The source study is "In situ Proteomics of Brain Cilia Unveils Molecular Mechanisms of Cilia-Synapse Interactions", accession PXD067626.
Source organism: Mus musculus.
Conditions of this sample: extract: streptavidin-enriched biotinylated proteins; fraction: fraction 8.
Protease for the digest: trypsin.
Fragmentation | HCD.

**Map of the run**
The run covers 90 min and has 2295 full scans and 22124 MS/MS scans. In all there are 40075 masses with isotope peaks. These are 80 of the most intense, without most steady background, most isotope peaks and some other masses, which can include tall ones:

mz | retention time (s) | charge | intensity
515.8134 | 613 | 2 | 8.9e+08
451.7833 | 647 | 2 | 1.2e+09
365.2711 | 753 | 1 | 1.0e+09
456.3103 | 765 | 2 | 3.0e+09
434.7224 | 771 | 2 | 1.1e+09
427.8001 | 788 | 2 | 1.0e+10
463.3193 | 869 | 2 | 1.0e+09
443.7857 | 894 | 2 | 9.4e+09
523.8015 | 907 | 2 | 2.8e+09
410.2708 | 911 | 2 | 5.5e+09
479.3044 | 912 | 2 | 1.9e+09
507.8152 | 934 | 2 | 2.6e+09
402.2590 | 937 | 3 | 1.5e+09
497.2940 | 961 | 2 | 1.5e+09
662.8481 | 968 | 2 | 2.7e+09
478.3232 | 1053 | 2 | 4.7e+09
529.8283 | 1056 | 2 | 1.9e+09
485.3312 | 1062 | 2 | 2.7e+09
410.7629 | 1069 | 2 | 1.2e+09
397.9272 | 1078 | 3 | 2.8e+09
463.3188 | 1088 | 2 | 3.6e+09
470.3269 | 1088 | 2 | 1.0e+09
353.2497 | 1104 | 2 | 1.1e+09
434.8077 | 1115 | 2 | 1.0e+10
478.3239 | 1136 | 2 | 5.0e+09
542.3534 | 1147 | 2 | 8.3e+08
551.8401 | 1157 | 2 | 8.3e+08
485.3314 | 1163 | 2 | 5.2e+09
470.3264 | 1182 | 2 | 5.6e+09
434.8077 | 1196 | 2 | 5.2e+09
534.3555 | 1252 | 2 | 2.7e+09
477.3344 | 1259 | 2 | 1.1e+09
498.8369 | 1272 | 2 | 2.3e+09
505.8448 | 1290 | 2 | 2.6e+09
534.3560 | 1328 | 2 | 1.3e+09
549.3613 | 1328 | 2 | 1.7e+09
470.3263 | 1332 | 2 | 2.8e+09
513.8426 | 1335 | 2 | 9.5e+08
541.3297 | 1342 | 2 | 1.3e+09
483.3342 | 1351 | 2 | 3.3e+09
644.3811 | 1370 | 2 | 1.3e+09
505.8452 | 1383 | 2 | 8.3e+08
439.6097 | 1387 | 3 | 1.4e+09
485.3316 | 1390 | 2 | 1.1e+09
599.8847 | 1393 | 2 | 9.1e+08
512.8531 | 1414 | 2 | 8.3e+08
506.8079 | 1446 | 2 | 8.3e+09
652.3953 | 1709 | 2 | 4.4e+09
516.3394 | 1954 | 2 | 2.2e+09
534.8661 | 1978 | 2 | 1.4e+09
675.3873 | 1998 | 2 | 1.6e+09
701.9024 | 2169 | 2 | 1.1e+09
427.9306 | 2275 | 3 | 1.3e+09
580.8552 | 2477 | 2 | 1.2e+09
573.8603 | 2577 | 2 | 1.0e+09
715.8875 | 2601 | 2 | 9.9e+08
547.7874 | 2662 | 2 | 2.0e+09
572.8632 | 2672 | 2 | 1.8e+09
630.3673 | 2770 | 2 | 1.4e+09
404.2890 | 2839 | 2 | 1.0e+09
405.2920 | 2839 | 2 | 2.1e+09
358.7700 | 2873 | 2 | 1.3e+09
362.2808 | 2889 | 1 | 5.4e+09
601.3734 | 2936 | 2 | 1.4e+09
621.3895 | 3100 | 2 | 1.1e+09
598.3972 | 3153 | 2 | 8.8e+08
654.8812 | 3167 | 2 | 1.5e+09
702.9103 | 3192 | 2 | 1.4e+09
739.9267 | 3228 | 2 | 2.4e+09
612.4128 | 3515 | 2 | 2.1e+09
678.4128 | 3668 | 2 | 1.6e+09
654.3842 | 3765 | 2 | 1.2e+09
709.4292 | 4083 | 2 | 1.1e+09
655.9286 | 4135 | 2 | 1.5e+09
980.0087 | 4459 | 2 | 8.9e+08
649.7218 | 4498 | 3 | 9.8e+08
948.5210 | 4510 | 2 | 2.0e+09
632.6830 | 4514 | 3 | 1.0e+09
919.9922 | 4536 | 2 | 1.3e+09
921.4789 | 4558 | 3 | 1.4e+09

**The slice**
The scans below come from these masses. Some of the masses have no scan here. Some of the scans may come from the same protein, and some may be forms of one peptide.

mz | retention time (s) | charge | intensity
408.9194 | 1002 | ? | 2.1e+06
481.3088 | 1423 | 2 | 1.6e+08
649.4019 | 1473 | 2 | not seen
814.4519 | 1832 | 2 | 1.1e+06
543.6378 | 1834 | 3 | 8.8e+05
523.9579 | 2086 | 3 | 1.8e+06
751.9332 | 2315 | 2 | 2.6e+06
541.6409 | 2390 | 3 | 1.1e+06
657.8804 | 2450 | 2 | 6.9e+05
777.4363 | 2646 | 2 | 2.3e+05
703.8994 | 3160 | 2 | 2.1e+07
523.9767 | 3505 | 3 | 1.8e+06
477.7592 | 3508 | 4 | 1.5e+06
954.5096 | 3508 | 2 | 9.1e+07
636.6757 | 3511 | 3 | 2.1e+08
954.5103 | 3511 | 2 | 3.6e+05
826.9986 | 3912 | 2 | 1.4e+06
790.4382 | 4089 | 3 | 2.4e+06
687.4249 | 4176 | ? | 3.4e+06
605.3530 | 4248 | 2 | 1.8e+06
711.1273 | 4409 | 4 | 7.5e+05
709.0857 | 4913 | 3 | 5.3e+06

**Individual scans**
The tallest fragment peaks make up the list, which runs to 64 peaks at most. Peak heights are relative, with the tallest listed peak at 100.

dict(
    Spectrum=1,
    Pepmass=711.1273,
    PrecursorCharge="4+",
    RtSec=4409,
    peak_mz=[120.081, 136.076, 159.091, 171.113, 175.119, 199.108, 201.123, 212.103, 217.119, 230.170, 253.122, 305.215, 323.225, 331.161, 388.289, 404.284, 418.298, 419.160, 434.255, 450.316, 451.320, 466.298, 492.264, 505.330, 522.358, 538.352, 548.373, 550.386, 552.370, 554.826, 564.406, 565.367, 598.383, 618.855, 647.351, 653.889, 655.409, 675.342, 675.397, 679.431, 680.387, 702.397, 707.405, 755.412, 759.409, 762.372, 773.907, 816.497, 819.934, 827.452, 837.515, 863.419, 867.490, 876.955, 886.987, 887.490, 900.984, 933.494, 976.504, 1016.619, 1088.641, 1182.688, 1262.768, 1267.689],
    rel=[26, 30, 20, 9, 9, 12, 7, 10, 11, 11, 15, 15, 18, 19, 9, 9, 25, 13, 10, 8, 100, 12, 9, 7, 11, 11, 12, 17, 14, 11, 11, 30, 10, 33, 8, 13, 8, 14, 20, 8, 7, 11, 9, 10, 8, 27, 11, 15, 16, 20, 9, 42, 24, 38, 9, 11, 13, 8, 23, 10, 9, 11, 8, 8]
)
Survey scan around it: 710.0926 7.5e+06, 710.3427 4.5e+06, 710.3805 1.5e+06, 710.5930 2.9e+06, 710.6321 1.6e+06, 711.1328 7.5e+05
Call: (+304.21)-IPQSHIQQIC(+57.02)ENILTSGENLSR
Conf.: 0.99
From: Glutathione S-transferase LANCL1 (Lancl1, O89112)
Assigned peaks: 175.119 y1+, 305.215 tag ion, 418.298 b1+, 434.255 b5++, 554.826 b7++, 618.855 b8++, 675.342 y6+, 675.397 b9++, 755.412 b10++, 762.372 y7+, 819.934 b11++, 863.419 y8+, 876.955 b12++, 933.494 b13++, 976.504 y9+

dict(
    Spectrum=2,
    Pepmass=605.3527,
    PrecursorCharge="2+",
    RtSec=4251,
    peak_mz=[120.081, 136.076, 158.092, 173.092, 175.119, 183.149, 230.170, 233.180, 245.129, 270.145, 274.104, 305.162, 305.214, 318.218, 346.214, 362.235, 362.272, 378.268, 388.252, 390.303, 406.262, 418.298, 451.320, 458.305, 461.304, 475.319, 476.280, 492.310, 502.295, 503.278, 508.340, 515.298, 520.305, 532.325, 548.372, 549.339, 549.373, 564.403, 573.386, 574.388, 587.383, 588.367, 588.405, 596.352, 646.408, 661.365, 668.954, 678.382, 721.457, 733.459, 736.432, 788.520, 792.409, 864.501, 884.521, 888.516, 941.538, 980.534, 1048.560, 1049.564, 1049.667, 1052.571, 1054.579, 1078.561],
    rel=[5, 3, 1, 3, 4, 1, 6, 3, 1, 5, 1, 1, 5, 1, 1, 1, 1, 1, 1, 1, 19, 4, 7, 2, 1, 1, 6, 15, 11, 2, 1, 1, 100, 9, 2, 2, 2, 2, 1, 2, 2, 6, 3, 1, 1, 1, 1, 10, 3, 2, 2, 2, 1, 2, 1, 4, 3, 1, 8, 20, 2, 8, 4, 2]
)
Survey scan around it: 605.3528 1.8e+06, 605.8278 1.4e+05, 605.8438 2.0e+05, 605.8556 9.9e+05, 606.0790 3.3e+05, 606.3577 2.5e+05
Call: (+304.21)-IMEPLFR
Conf.: 0.90
From: Serine/threonine-protein phosphatase 2A 56 kDa regulatory subunit gamma isoform (Ppp2r5c, Q60996)
Assigned peaks: 120.081 Imm-F, 158.092 y1-NH3+, 175.119 y1+, 305.162 y2-NH3+, 305.214 tag ion, 390.303 a1+, 418.298 b1+, 515.298 y4-NH3+, 532.325 y4+, 549.339 b2+, 596.352 p-H2O++, 661.365 y5+, 678.382 b3+, 792.409 y6+, 888.516 b5+

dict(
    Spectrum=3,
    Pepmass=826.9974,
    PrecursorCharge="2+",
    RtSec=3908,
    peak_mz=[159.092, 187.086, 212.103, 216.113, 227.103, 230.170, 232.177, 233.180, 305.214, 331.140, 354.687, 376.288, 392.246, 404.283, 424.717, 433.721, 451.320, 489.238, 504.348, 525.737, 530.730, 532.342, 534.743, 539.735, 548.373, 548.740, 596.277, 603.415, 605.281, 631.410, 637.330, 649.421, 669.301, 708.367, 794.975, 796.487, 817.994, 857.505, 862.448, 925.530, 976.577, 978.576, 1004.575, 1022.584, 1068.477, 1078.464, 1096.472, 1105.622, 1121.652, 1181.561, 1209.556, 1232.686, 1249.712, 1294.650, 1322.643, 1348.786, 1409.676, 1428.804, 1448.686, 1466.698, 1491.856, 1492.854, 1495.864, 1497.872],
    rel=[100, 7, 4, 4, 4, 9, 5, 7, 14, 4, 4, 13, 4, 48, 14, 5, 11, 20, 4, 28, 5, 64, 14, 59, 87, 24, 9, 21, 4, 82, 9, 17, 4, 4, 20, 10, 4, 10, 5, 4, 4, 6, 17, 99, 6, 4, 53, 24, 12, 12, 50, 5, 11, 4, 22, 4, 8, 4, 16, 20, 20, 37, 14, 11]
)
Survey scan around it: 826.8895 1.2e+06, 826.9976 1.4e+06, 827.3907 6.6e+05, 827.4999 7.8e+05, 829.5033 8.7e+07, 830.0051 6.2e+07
Call: unknown

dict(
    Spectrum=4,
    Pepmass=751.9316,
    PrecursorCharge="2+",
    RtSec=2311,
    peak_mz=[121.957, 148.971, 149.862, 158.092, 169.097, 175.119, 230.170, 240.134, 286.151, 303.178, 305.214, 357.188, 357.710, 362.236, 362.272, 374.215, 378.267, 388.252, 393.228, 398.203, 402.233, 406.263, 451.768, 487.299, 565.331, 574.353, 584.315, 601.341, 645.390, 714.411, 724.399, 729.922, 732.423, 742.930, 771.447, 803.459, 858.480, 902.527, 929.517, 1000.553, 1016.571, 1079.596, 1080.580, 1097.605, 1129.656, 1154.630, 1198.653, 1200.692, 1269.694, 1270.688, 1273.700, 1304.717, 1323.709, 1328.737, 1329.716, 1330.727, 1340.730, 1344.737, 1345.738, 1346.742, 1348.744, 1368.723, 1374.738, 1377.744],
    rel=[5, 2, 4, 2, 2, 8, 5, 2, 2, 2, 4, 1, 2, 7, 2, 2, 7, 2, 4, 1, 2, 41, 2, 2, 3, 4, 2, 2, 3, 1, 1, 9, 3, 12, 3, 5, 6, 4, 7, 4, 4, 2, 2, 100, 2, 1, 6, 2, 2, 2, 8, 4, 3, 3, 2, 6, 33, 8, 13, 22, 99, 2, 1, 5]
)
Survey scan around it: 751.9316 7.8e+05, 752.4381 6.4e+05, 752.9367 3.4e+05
Call: (+304.21)-TPAASAVNLAGAR
Conf.: 0.99
From: Serine/arginine repetitive matrix protein 2 (Srrm2, Q8BTI8)
Assigned peaks: 158.092 y1-NH3+, 169.097 internal PA, 175.119 y1+, 240.134 internal PAA, 286.151 y3-NH3+, 303.178 y3+, 305.214 tag ion, 357.188 y4-NH3+, 374.215 y4+, 378.267 a1+, 398.203 internal PAASA, 406.263 b1+, 487.299 y5+, 574.353 b3+, 584.315 y6-NH3+, 601.341 y6+, 645.390 b4+, 714.411 b5-H2O+, 732.423 b5+, 742.930 p-H2O++, 771.447 y8+, 803.459 b6+, 858.480 y9+, 902.527 b7+, 929.517 y10+, 1000.553 y11+, 1016.571 b8+, 1079.596 y12-H2O+, 1080.580 y12-NH3+, 1097.605 y12+, 1129.656 b9+, 1200.692 b10+

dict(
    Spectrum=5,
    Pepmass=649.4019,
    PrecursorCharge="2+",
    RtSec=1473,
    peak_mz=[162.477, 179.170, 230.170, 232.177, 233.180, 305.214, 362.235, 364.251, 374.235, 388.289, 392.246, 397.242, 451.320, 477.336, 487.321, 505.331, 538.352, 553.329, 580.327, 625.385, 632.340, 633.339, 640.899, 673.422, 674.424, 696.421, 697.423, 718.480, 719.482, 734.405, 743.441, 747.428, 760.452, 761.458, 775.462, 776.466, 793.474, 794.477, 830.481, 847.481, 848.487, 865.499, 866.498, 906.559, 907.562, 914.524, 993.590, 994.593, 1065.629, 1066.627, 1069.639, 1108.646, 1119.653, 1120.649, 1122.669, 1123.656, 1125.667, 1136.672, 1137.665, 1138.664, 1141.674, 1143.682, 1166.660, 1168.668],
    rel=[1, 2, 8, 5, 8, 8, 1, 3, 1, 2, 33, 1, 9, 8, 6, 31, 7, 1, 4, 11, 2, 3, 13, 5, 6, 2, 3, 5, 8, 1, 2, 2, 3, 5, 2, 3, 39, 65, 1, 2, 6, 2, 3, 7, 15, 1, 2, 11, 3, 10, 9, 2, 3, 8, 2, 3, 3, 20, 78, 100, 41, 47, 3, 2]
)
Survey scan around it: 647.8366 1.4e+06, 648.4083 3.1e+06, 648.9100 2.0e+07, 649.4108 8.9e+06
Call: (+304.21)-SLPASSK(+304.21)
Conf.: 0.99
From: Golgi resident protein GCP60 (Acbd3, Q8BMP6)
Assigned peaks: 305.214 tag ion, 364.251 a1+, 392.246 b1+, 397.242 y5++, 451.320 y1+, 477.336 a2+, 487.321 b2-H2O+, 505.331 b2+, 538.352 y2+, 625.385 y3+, 673.422 b4+, 696.421 y4+, 760.452 b5+, 775.462 y5-H2O+, 793.474 y5+, 847.481 b6+, 906.559 y6+

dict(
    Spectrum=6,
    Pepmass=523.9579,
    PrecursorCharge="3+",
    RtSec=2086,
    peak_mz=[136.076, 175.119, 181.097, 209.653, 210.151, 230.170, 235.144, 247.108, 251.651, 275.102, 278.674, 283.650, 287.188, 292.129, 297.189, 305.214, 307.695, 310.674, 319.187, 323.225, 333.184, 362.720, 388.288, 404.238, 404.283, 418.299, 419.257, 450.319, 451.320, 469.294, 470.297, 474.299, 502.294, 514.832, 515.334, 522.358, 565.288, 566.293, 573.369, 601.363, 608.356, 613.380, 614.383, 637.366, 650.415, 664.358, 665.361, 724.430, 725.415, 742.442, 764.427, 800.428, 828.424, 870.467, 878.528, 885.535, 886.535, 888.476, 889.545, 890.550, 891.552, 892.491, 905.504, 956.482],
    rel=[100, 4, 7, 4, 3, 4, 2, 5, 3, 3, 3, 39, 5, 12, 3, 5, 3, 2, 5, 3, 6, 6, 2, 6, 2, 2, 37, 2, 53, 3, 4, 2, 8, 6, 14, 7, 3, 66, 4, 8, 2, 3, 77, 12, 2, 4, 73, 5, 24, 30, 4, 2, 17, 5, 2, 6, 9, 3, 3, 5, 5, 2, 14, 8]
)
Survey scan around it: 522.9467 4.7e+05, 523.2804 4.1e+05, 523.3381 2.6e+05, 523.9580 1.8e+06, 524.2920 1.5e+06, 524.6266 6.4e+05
Call: (+304.21)-NM(+15.99)VYQYK(+304.21)
Conf.: 0.99
From: Proteasome subunit beta type-5 (Psmb5, O55234)
Assigned peaks: 136.076 Imm-Y, 292.129 internal YQ, 305.214 tag ion, 307.695 y2++, 419.257 b1+, 451.320 y1+, 502.294 b2-CH4SO+, 566.293 b2+, 601.363 b3-CH4SO+, 614.383 y2+, 637.366 a3+, 665.361 b3+, 724.430 y3-H2O+, 725.415 y3-NH3+, 742.442 y3+, 764.427 b4-CH4SO+, 800.428 a4+, 828.424 b4+, 888.476 y4-NH3+, 905.504 y4+, 956.482 b5+

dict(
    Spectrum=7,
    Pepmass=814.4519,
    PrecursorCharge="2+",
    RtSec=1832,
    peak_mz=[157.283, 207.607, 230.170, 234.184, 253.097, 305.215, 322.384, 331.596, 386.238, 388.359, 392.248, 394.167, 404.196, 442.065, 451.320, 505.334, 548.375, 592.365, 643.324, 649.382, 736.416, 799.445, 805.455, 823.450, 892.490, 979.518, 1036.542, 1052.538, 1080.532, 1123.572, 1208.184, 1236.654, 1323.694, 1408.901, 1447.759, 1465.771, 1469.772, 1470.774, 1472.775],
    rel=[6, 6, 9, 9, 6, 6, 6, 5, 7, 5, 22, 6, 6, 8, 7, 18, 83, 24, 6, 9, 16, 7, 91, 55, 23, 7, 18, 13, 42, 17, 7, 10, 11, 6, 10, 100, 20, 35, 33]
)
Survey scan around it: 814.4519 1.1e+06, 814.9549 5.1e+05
Call: (+304.21)-SLSGSSPC(+57.02)PK(+304.21)
Conf.: 0.99
From: Serine/arginine repetitive matrix protein 2 (Srrm2, Q8BTI8)
Assigned peaks: 305.215 tag ion, 392.248 b1+, 451.320 y1+, 505.334 b2+, 548.375 y2+, 592.365 b3+, 649.382 b4+, 736.416 b5+, 805.455 y4+, 823.450 b6+, 892.490 y5+, 979.518 y6+, 1036.542 y7+, 1052.538 a8+, 1080.532 b8+, 1123.572 y8+, 1236.654 y9+

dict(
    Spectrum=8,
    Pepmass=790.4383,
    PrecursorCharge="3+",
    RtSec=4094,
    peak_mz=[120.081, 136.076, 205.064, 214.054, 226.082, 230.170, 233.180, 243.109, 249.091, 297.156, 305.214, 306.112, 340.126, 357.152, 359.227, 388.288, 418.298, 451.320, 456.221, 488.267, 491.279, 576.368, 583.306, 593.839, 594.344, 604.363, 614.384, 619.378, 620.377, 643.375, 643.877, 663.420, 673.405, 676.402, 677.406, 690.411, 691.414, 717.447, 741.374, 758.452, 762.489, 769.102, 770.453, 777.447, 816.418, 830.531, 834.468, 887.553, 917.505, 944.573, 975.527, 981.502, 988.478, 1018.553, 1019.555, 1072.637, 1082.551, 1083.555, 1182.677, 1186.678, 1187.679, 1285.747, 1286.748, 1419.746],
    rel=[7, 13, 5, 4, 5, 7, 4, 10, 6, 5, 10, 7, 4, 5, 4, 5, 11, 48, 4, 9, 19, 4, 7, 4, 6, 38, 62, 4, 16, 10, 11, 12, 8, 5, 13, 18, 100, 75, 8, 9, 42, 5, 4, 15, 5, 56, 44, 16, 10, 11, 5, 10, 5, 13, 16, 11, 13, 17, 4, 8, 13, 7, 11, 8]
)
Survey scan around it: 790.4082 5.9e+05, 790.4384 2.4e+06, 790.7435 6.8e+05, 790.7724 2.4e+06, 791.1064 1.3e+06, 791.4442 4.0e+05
Call: (+304.21)-GEILIGGQNVTM(+15.99)GYYK(+304.21) via the M+2 peak
Conf.: 0.99
From: Fatty acid CoA ligase Acsl3 (Acsl3, Q9CZW4)
Assigned peaks: 136.076 Imm-Y, 205.064 internal M(+15.99)G, 243.109 internal QN, 249.091 internal TM(+15.99), 305.214 tag ion, 306.112 internal TM(+15.99)G, 357.152 internal GGQN, 451.320 y1+, 491.279 b2+, 576.368 a3+, 604.363 b3+, 614.384 y2+, 717.447 b4+, 777.447 y3+, 830.531 b5+, 834.468 y4+, 887.553 b6+, 917.505 y5-CH4SO+, 944.573 b7+, 981.502 y5+, 1018.553 y6-CH4SO+, 1019.555 y6-CH4SO+ 13C, 1072.637 b8+, 1082.551 y6+, 1083.555 y6+ 13C, 1186.678 b9+, 1187.679 b9+ 13C, 1285.747 b10+, 1286.748 b10+ 13C

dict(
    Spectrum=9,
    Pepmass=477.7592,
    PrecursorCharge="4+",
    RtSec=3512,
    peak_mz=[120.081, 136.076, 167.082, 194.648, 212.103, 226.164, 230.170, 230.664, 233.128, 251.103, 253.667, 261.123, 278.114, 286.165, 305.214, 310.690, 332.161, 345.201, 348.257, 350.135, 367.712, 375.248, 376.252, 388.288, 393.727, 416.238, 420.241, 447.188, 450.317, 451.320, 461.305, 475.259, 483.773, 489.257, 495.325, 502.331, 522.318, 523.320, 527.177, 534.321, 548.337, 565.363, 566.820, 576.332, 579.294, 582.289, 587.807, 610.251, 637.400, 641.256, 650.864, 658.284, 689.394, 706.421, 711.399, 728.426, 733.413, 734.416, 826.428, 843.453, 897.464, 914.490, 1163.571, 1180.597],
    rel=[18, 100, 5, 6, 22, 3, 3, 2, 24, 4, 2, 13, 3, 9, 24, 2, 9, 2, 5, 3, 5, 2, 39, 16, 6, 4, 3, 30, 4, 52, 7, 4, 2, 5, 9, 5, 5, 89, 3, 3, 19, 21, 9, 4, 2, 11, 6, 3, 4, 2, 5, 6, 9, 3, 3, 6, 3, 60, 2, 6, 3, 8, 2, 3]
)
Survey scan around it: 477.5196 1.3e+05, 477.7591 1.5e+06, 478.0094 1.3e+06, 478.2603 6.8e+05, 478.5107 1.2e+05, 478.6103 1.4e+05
Call: (+304.21)-AFPNPYADYNK(+304.21)
Conf.: 0.99
From: Glutathione S-transferase LANCL1 (Lancl1, O89112)
Assigned peaks: 120.081 Imm-F, 136.076 Imm-Y, 212.103 internal PN, 226.164 y1++, 233.128 internal PY-CO, 261.123 internal PY, 278.114 internal YN, 305.214 tag ion, 332.161 internal PYA, 348.257 a1+, 350.135 internal YAD, 376.252 b1+, 447.188 internal PYAD, 451.320 y1+, 495.325 a2+, 523.320 b2+, 548.337 y2-NH3+, 565.363 y2+, 579.294 y7-NH3++, 587.807 y7++, 610.251 internal PYADY, 658.284 internal PNPYAD, 706.421 a4+, 711.399 y3-NH3+, 728.426 y3+, 734.416 b4+, 826.428 y4-NH3+, 843.453 y4+, 897.464 y5-NH3+, 914.490 y5+, 1163.571 b8-NH3+, 1180.597 b8+

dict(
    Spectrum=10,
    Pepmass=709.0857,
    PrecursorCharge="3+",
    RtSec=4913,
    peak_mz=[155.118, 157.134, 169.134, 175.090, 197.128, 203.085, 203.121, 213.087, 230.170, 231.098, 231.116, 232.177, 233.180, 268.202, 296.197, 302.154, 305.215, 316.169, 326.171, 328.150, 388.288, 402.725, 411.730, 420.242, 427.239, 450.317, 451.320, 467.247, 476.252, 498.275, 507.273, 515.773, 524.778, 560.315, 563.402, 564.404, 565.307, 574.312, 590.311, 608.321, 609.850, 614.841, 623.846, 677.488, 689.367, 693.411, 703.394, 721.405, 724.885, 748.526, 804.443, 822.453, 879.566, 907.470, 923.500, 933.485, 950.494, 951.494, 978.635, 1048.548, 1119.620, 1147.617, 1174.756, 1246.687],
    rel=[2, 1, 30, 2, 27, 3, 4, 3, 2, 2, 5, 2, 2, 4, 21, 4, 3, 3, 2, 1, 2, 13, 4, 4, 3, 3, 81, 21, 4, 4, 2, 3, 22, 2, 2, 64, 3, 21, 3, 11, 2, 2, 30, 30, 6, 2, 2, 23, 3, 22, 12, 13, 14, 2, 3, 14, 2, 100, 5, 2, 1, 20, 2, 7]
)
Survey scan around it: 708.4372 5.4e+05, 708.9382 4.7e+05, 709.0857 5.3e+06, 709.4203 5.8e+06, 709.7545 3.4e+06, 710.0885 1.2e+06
Call: (+304.21)-DSTLTEPVVMALLK(+304.21)
Conf.: 0.99
From: Serine/threonine-protein phosphatase 2A 56 kDa regulatory subunit gamma isoform (Ppp2r5c, Q60996)
Assigned peaks: 169.134 internal PV-CO, 175.090 internal MA-CO, 197.128 internal PV, 203.085 internal MA, 203.121 internal VM-CO, 213.087 internal TE-H2O, 231.098 internal TE, 231.116 internal VM, 296.197 internal PVV, 302.154 internal VMA, 305.215 tag ion, 316.169 internal MAL, 326.171 internal EPV, 328.150 internal TEP, 420.242 b1+, 427.239 internal PVVM, 451.320 y1+, 498.275 internal PVVMA, 507.273 b2+, 564.404 y2+, 590.311 b3-H2O+, 608.321 b3+, 677.488 y3+, 693.411 a4+, 703.394 b4-H2O+, 721.405 b4+, 748.526 y4+, 804.443 b5-H2O+, 822.453 b5+, 879.566 y5+, 923.500 a6+, 933.485 b6-H2O+, 951.494 b6+, 978.635 y6+, 1048.548 b7+, 1119.620 a8+, 1147.617 b8+, 1174.756 y8+, 1246.687 b9+

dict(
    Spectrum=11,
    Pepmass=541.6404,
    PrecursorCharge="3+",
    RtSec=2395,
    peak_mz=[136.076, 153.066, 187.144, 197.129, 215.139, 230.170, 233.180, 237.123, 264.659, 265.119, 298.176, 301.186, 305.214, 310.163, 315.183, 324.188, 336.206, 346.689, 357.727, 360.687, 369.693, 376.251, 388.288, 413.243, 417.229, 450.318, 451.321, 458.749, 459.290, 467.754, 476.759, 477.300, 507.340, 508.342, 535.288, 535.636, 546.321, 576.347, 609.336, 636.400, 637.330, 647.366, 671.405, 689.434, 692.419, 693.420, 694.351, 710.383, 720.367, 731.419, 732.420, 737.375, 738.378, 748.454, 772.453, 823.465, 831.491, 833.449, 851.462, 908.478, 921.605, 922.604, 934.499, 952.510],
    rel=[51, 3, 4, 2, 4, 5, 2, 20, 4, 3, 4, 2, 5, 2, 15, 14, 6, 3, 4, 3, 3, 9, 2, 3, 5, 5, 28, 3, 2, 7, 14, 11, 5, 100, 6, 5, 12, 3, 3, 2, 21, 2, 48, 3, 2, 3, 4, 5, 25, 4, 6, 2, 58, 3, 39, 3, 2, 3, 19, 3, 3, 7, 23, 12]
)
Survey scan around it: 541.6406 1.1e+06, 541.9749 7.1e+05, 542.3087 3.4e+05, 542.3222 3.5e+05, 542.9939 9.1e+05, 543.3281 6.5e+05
Call: (+304.21)-ATC(+57.02)TLTYGK(+304.21)
Conf.: 0.99
From: Disco-interacting protein 2 homolog A (Dip2a, Q8BWT5)
Assigned peaks: 136.076 Imm-Y, 187.144 internal TL-CO, 197.129 internal TL-H2O, 215.139 internal TL, 237.123 internal TY-CO, 265.119 internal TY, 305.214 tag ion, 336.206 y3++, 376.251 b1+, 451.321 y1+, 459.290 b2-H2O+, 477.300 b2+, 508.342 y2+, 535.636 p-H2O+++, 609.336 a3+, 637.330 b3+, 671.405 y3+, 710.383 a4+, 720.367 b4-H2O+, 738.378 b4+, 772.453 y4+, 823.465 a5+, 833.449 b5-H2O+, 851.462 b5+, 934.499 b6-H2O+, 952.510 b6+

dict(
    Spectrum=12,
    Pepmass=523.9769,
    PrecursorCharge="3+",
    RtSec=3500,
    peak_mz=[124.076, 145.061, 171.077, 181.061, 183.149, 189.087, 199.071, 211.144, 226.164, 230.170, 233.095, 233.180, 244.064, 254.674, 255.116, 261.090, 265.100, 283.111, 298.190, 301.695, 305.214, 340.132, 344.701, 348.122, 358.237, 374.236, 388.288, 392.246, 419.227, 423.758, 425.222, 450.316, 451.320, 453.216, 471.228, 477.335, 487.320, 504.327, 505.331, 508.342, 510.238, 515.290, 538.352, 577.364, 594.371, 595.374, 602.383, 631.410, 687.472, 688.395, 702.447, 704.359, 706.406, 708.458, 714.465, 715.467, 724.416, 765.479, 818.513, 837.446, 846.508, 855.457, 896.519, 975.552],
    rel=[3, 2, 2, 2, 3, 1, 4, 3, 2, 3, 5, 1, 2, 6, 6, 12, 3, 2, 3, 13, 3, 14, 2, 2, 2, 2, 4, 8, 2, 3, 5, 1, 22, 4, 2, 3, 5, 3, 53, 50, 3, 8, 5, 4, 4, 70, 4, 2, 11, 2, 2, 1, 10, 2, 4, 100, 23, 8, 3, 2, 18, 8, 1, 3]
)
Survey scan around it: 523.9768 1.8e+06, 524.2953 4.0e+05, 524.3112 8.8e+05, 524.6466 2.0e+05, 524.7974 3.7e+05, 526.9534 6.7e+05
Call: (+304.21)-SLPLMESGK(+304.21)
Conf.: 0.99
From: Disco-interacting protein 2 homolog A (Dip2a, Q8BWT5)
Assigned peaks: 145.061 internal SG, 183.149 internal LP-CO, 211.144 internal LP, 226.164 y1++, 233.095 internal ME-CO, 254.674 y2++, 261.090 internal ME, 298.190 y3++, 305.214 tag ion, 348.122 internal MES, 392.246 b1+, 419.227 y5-H2O++, 451.320 y1+, 471.228 internal PLME, 477.335 a2+, 487.320 b2-H2O+, 505.331 b2+, 508.342 y2+, 577.364 y3-H2O+, 595.374 y3+, 602.383 b3+, 687.472 a4+, 706.406 y4-H2O+, 715.467 b4+, 724.416 y4+, 818.513 a5+, 837.446 y5-H2O+, 846.508 b5+, 855.457 y5+, 975.552 b6+

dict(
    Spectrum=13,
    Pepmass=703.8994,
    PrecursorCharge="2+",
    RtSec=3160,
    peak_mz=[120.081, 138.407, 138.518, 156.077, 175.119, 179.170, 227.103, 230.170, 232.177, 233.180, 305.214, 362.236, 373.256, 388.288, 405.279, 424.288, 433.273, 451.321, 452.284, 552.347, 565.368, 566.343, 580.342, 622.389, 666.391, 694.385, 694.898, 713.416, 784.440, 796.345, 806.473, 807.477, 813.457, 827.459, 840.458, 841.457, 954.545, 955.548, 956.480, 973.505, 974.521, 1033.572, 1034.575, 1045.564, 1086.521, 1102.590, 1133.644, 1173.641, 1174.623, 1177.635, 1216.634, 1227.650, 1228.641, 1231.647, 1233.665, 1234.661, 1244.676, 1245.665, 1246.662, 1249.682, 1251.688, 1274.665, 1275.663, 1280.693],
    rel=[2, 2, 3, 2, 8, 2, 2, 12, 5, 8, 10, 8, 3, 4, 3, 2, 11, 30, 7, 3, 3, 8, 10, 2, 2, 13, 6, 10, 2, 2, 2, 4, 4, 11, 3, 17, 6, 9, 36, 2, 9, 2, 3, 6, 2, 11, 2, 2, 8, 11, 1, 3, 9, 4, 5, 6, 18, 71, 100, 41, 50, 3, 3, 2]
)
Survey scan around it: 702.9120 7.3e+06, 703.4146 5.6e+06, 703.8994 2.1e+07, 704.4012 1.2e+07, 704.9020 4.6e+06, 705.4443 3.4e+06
Call: (+304.21)-GAFNFDK(+304.21)
Conf.: 0.99
From: Dipeptidyl peptidase 3 (Dpp3, Q3THP1)
Assigned peaks: 120.081 Imm-F, 305.214 tag ion, 362.236 b1+, 405.279 a2+, 433.273 b2+, 451.321 y1+, 552.347 a3+, 566.343 y2+, 580.342 b3+, 666.391 a4+, 694.385 b4+, 694.898 p-H2O++, 713.416 y3+, 813.457 a5+, 827.459 y4+, 841.457 b5+, 956.480 b6+, 974.521 y5+, 1045.564 y6+

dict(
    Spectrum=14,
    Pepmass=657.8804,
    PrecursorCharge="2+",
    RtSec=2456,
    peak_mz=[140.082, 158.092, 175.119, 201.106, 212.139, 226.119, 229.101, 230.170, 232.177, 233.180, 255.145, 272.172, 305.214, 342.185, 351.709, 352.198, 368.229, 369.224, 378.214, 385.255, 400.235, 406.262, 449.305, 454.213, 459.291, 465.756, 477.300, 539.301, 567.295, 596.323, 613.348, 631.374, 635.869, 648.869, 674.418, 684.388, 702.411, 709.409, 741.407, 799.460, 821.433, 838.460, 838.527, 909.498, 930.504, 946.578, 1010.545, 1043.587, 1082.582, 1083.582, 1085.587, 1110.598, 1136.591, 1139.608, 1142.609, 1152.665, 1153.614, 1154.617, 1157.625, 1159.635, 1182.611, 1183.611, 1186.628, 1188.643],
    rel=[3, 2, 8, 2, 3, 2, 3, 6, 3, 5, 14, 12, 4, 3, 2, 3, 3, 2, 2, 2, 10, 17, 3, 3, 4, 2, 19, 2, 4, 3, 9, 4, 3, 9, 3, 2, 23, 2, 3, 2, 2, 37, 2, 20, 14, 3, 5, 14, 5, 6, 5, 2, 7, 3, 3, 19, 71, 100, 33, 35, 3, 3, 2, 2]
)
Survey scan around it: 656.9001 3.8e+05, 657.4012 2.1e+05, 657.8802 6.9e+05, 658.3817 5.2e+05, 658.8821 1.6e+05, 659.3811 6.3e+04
Call: (+304.21)-TAPGAPMLPR
Conf.: 0.99
From: Spliceosome associated factor 3, U4/U6 recycling protein (Sart3, Q9JLI8)
Assigned peaks: 158.092 y1-NH3+, 175.119 y1+, 226.119 internal APG, 255.145 y2-NH3+, 272.172 y2+, 305.214 tag ion, 342.185 internal PML, 368.229 y3-NH3+, 385.255 y3+, 406.262 b1+, 449.305 a2+, 454.213 internal PGAPM, 459.291 b2-H2O+, 477.300 b2+, 567.295 internal PGAPML, 596.323 y5-NH3+, 613.348 y5+, 631.374 b4+, 648.869 p-H2O++, 674.418 a5+, 684.388 y6+, 702.411 b5+, 741.407 y7+, 799.460 b6+, 821.433 y8-NH3+, 838.460 y8+, 909.498 y9+, 930.504 b7+, 1043.587 b8+

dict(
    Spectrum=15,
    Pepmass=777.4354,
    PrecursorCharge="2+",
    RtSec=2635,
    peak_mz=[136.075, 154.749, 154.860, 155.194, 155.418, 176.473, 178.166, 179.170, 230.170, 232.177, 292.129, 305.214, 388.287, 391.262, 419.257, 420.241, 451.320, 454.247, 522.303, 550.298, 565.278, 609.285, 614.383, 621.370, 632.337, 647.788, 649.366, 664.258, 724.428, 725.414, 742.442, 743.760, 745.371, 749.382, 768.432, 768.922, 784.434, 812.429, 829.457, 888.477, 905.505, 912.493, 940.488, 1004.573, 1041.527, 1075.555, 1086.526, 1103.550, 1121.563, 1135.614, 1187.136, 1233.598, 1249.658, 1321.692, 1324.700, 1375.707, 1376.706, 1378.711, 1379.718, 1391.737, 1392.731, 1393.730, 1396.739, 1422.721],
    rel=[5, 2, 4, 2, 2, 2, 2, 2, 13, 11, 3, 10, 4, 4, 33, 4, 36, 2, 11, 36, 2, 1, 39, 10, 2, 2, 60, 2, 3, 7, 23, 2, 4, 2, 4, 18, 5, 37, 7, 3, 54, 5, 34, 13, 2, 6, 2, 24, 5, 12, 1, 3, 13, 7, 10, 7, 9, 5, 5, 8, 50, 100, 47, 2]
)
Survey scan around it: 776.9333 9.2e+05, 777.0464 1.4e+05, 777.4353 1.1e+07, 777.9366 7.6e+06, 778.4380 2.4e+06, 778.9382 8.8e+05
Compared with scan 6, the neutral mass is about 16.00 Da lighter. Recurring here: that scan's b1+, y1+, y2+, y3+ and y4+. Moved by the same mass: that scan's b2+ to 550.298, b3+ to 649.366, b4+ to 812.429, b5+ to 940.488.
Call: (+304.21)-NMVYQYK(+304.21)
Conf.: 0.99
From: Proteasome subunit beta type-5 (Psmb5, O55234)
Assigned peaks: 136.075 Imm-Y, 292.129 internal YQ, 305.214 tag ion, 391.262 a1+, 419.257 b1+, 451.320 y1+, 522.303 a2+, 550.298 b2+, 614.383 y2+, 621.370 a3+, 632.337 b3-NH3+, 649.366 b3+, 724.428 y3-H2O+, 725.414 y3-NH3+, 742.442 y3+, 768.432 p-H2O++, 768.922 p-NH3++, 784.434 a4+, 812.429 b4+, 888.477 y4-NH3+, 905.505 y4+, 912.493 a5+, 940.488 b5+, 1004.573 y5+, 1075.555 a6+, 1086.526 b6-NH3+, 1103.550 b6+, 1135.614 y6+

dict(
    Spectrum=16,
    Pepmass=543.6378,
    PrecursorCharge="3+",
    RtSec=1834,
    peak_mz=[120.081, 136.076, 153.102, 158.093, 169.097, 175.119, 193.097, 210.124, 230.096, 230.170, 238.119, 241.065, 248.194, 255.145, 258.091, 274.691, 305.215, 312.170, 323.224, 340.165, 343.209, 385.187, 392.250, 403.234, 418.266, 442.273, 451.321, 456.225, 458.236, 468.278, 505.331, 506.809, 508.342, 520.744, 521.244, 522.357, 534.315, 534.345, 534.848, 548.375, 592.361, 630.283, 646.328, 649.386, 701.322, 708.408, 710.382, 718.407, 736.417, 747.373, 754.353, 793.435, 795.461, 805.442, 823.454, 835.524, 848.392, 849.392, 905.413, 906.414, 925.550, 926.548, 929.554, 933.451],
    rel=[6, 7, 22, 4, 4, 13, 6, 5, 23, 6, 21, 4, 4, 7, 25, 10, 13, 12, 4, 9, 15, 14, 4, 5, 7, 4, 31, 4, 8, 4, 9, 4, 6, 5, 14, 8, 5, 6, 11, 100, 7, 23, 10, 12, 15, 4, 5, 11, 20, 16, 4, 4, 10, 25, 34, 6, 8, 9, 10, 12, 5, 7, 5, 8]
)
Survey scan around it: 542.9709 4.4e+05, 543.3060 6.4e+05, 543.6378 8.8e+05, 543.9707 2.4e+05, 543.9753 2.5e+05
Call: (+304.21)-SLSGSSPC(+57.02)PK(+304.21) via the M+1 peak
Conf.: 0.99
From: Serine/arginine repetitive matrix protein 2 (Srrm2, Q8BTI8)
Assigned peaks: 274.691 y2++, 305.215 tag ion, 392.250 b1+, 403.234 y4++, 451.321 y1+, 505.331 b2+, 548.375 y2+, 592.361 b3+, 649.386 b4+, 708.408 y3+, 718.407 b5-H2O+, 736.417 b5+, 795.461 a6+, 823.454 b6+

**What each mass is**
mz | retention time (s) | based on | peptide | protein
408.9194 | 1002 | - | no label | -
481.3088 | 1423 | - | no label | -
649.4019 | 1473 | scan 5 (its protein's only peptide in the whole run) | (+304.21)-SLPASSK(+304.21) | Acbd3 (rests on one peptide)
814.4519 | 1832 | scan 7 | (+304.21)-SLSGSSPC(+57.02)PK(+304.21) | Srrm2
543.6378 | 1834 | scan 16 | (+304.21)-SLSGSSPC(+57.02)PK(+304.21) via the M+1 peak | Srrm2
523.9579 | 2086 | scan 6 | (+304.21)-NM(+15.99)VYQYK(+304.21) | Psmb5
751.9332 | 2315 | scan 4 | (+304.21)-TPAASAVNLAGAR | Srrm2
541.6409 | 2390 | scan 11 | (+304.21)-ATC(+57.02)TLTYGK(+304.21) | Dip2a
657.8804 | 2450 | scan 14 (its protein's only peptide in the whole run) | (+304.21)-TAPGAPMLPR | Sart3 (rests on one peptide)
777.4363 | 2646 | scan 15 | (+304.21)-NMVYQYK(+304.21) | Psmb5
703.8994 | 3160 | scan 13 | (+304.21)-GAFNFDK(+304.21) | Dpp3
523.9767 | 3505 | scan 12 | (+304.21)-SLPLMESGK(+304.21) | Dip2a
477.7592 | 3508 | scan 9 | (+304.21)-AFPNPYADYNK(+304.21) | Lancl1
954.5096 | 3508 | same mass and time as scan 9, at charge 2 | (+304.21)-AFPNPYADYNK(+304.21) | Lancl1
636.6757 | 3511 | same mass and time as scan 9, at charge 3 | (+304.21)-AFPNPYADYNK(+304.21) | Lancl1
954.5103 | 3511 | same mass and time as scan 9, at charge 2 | (+304.21)-AFPNPYADYNK(+304.21) | Lancl1
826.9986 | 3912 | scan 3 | no label | -
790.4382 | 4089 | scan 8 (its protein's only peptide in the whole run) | (+304.21)-GEILIGGQNVTM(+15.99)GYYK(+304.21) via the M+2 peak | Acsl3 (rests on one peptide)
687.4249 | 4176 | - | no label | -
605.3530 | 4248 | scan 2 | (+304.21)-IMEPLFR | Ppp2r5c
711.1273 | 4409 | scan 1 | (+304.21)-IPQSHIQQIC(+57.02)ENILTSGENLSR | Lancl1
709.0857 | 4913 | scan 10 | (+304.21)-DSTLTEPVVMALLK(+304.21) | Ppp2r5c

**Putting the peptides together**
- Scans 1 and 9: 2 peptides of Glutathione S-transferase LANCL1 (Lancl1, O89112). These scans cover residues 5-15 and 174-195 of its 399 residues.
- Scans 2 and 10: 2 peptides of Serine/threonine-protein phosphatase 2A 56 kDa regulatory subunit gamma isoform (Ppp2r5c, Q60996). These scans cover residues 278-291 and 323-329 of its 524 residues.
- Scans 4, 7 and 16: 2 peptides of Serine/arginine repetitive matrix protein 2 (Srrm2, Q8BTI8). These scans cover residues 773-782 and 2241-2253 of its 2703 residues.
- Scans 11 and 12: 2 peptides of Disco-interacting protein 2 homolog A (Dip2a, Q8BWT5). These scans cover residues 313-321 and 1307-1315 of its 1523 residues.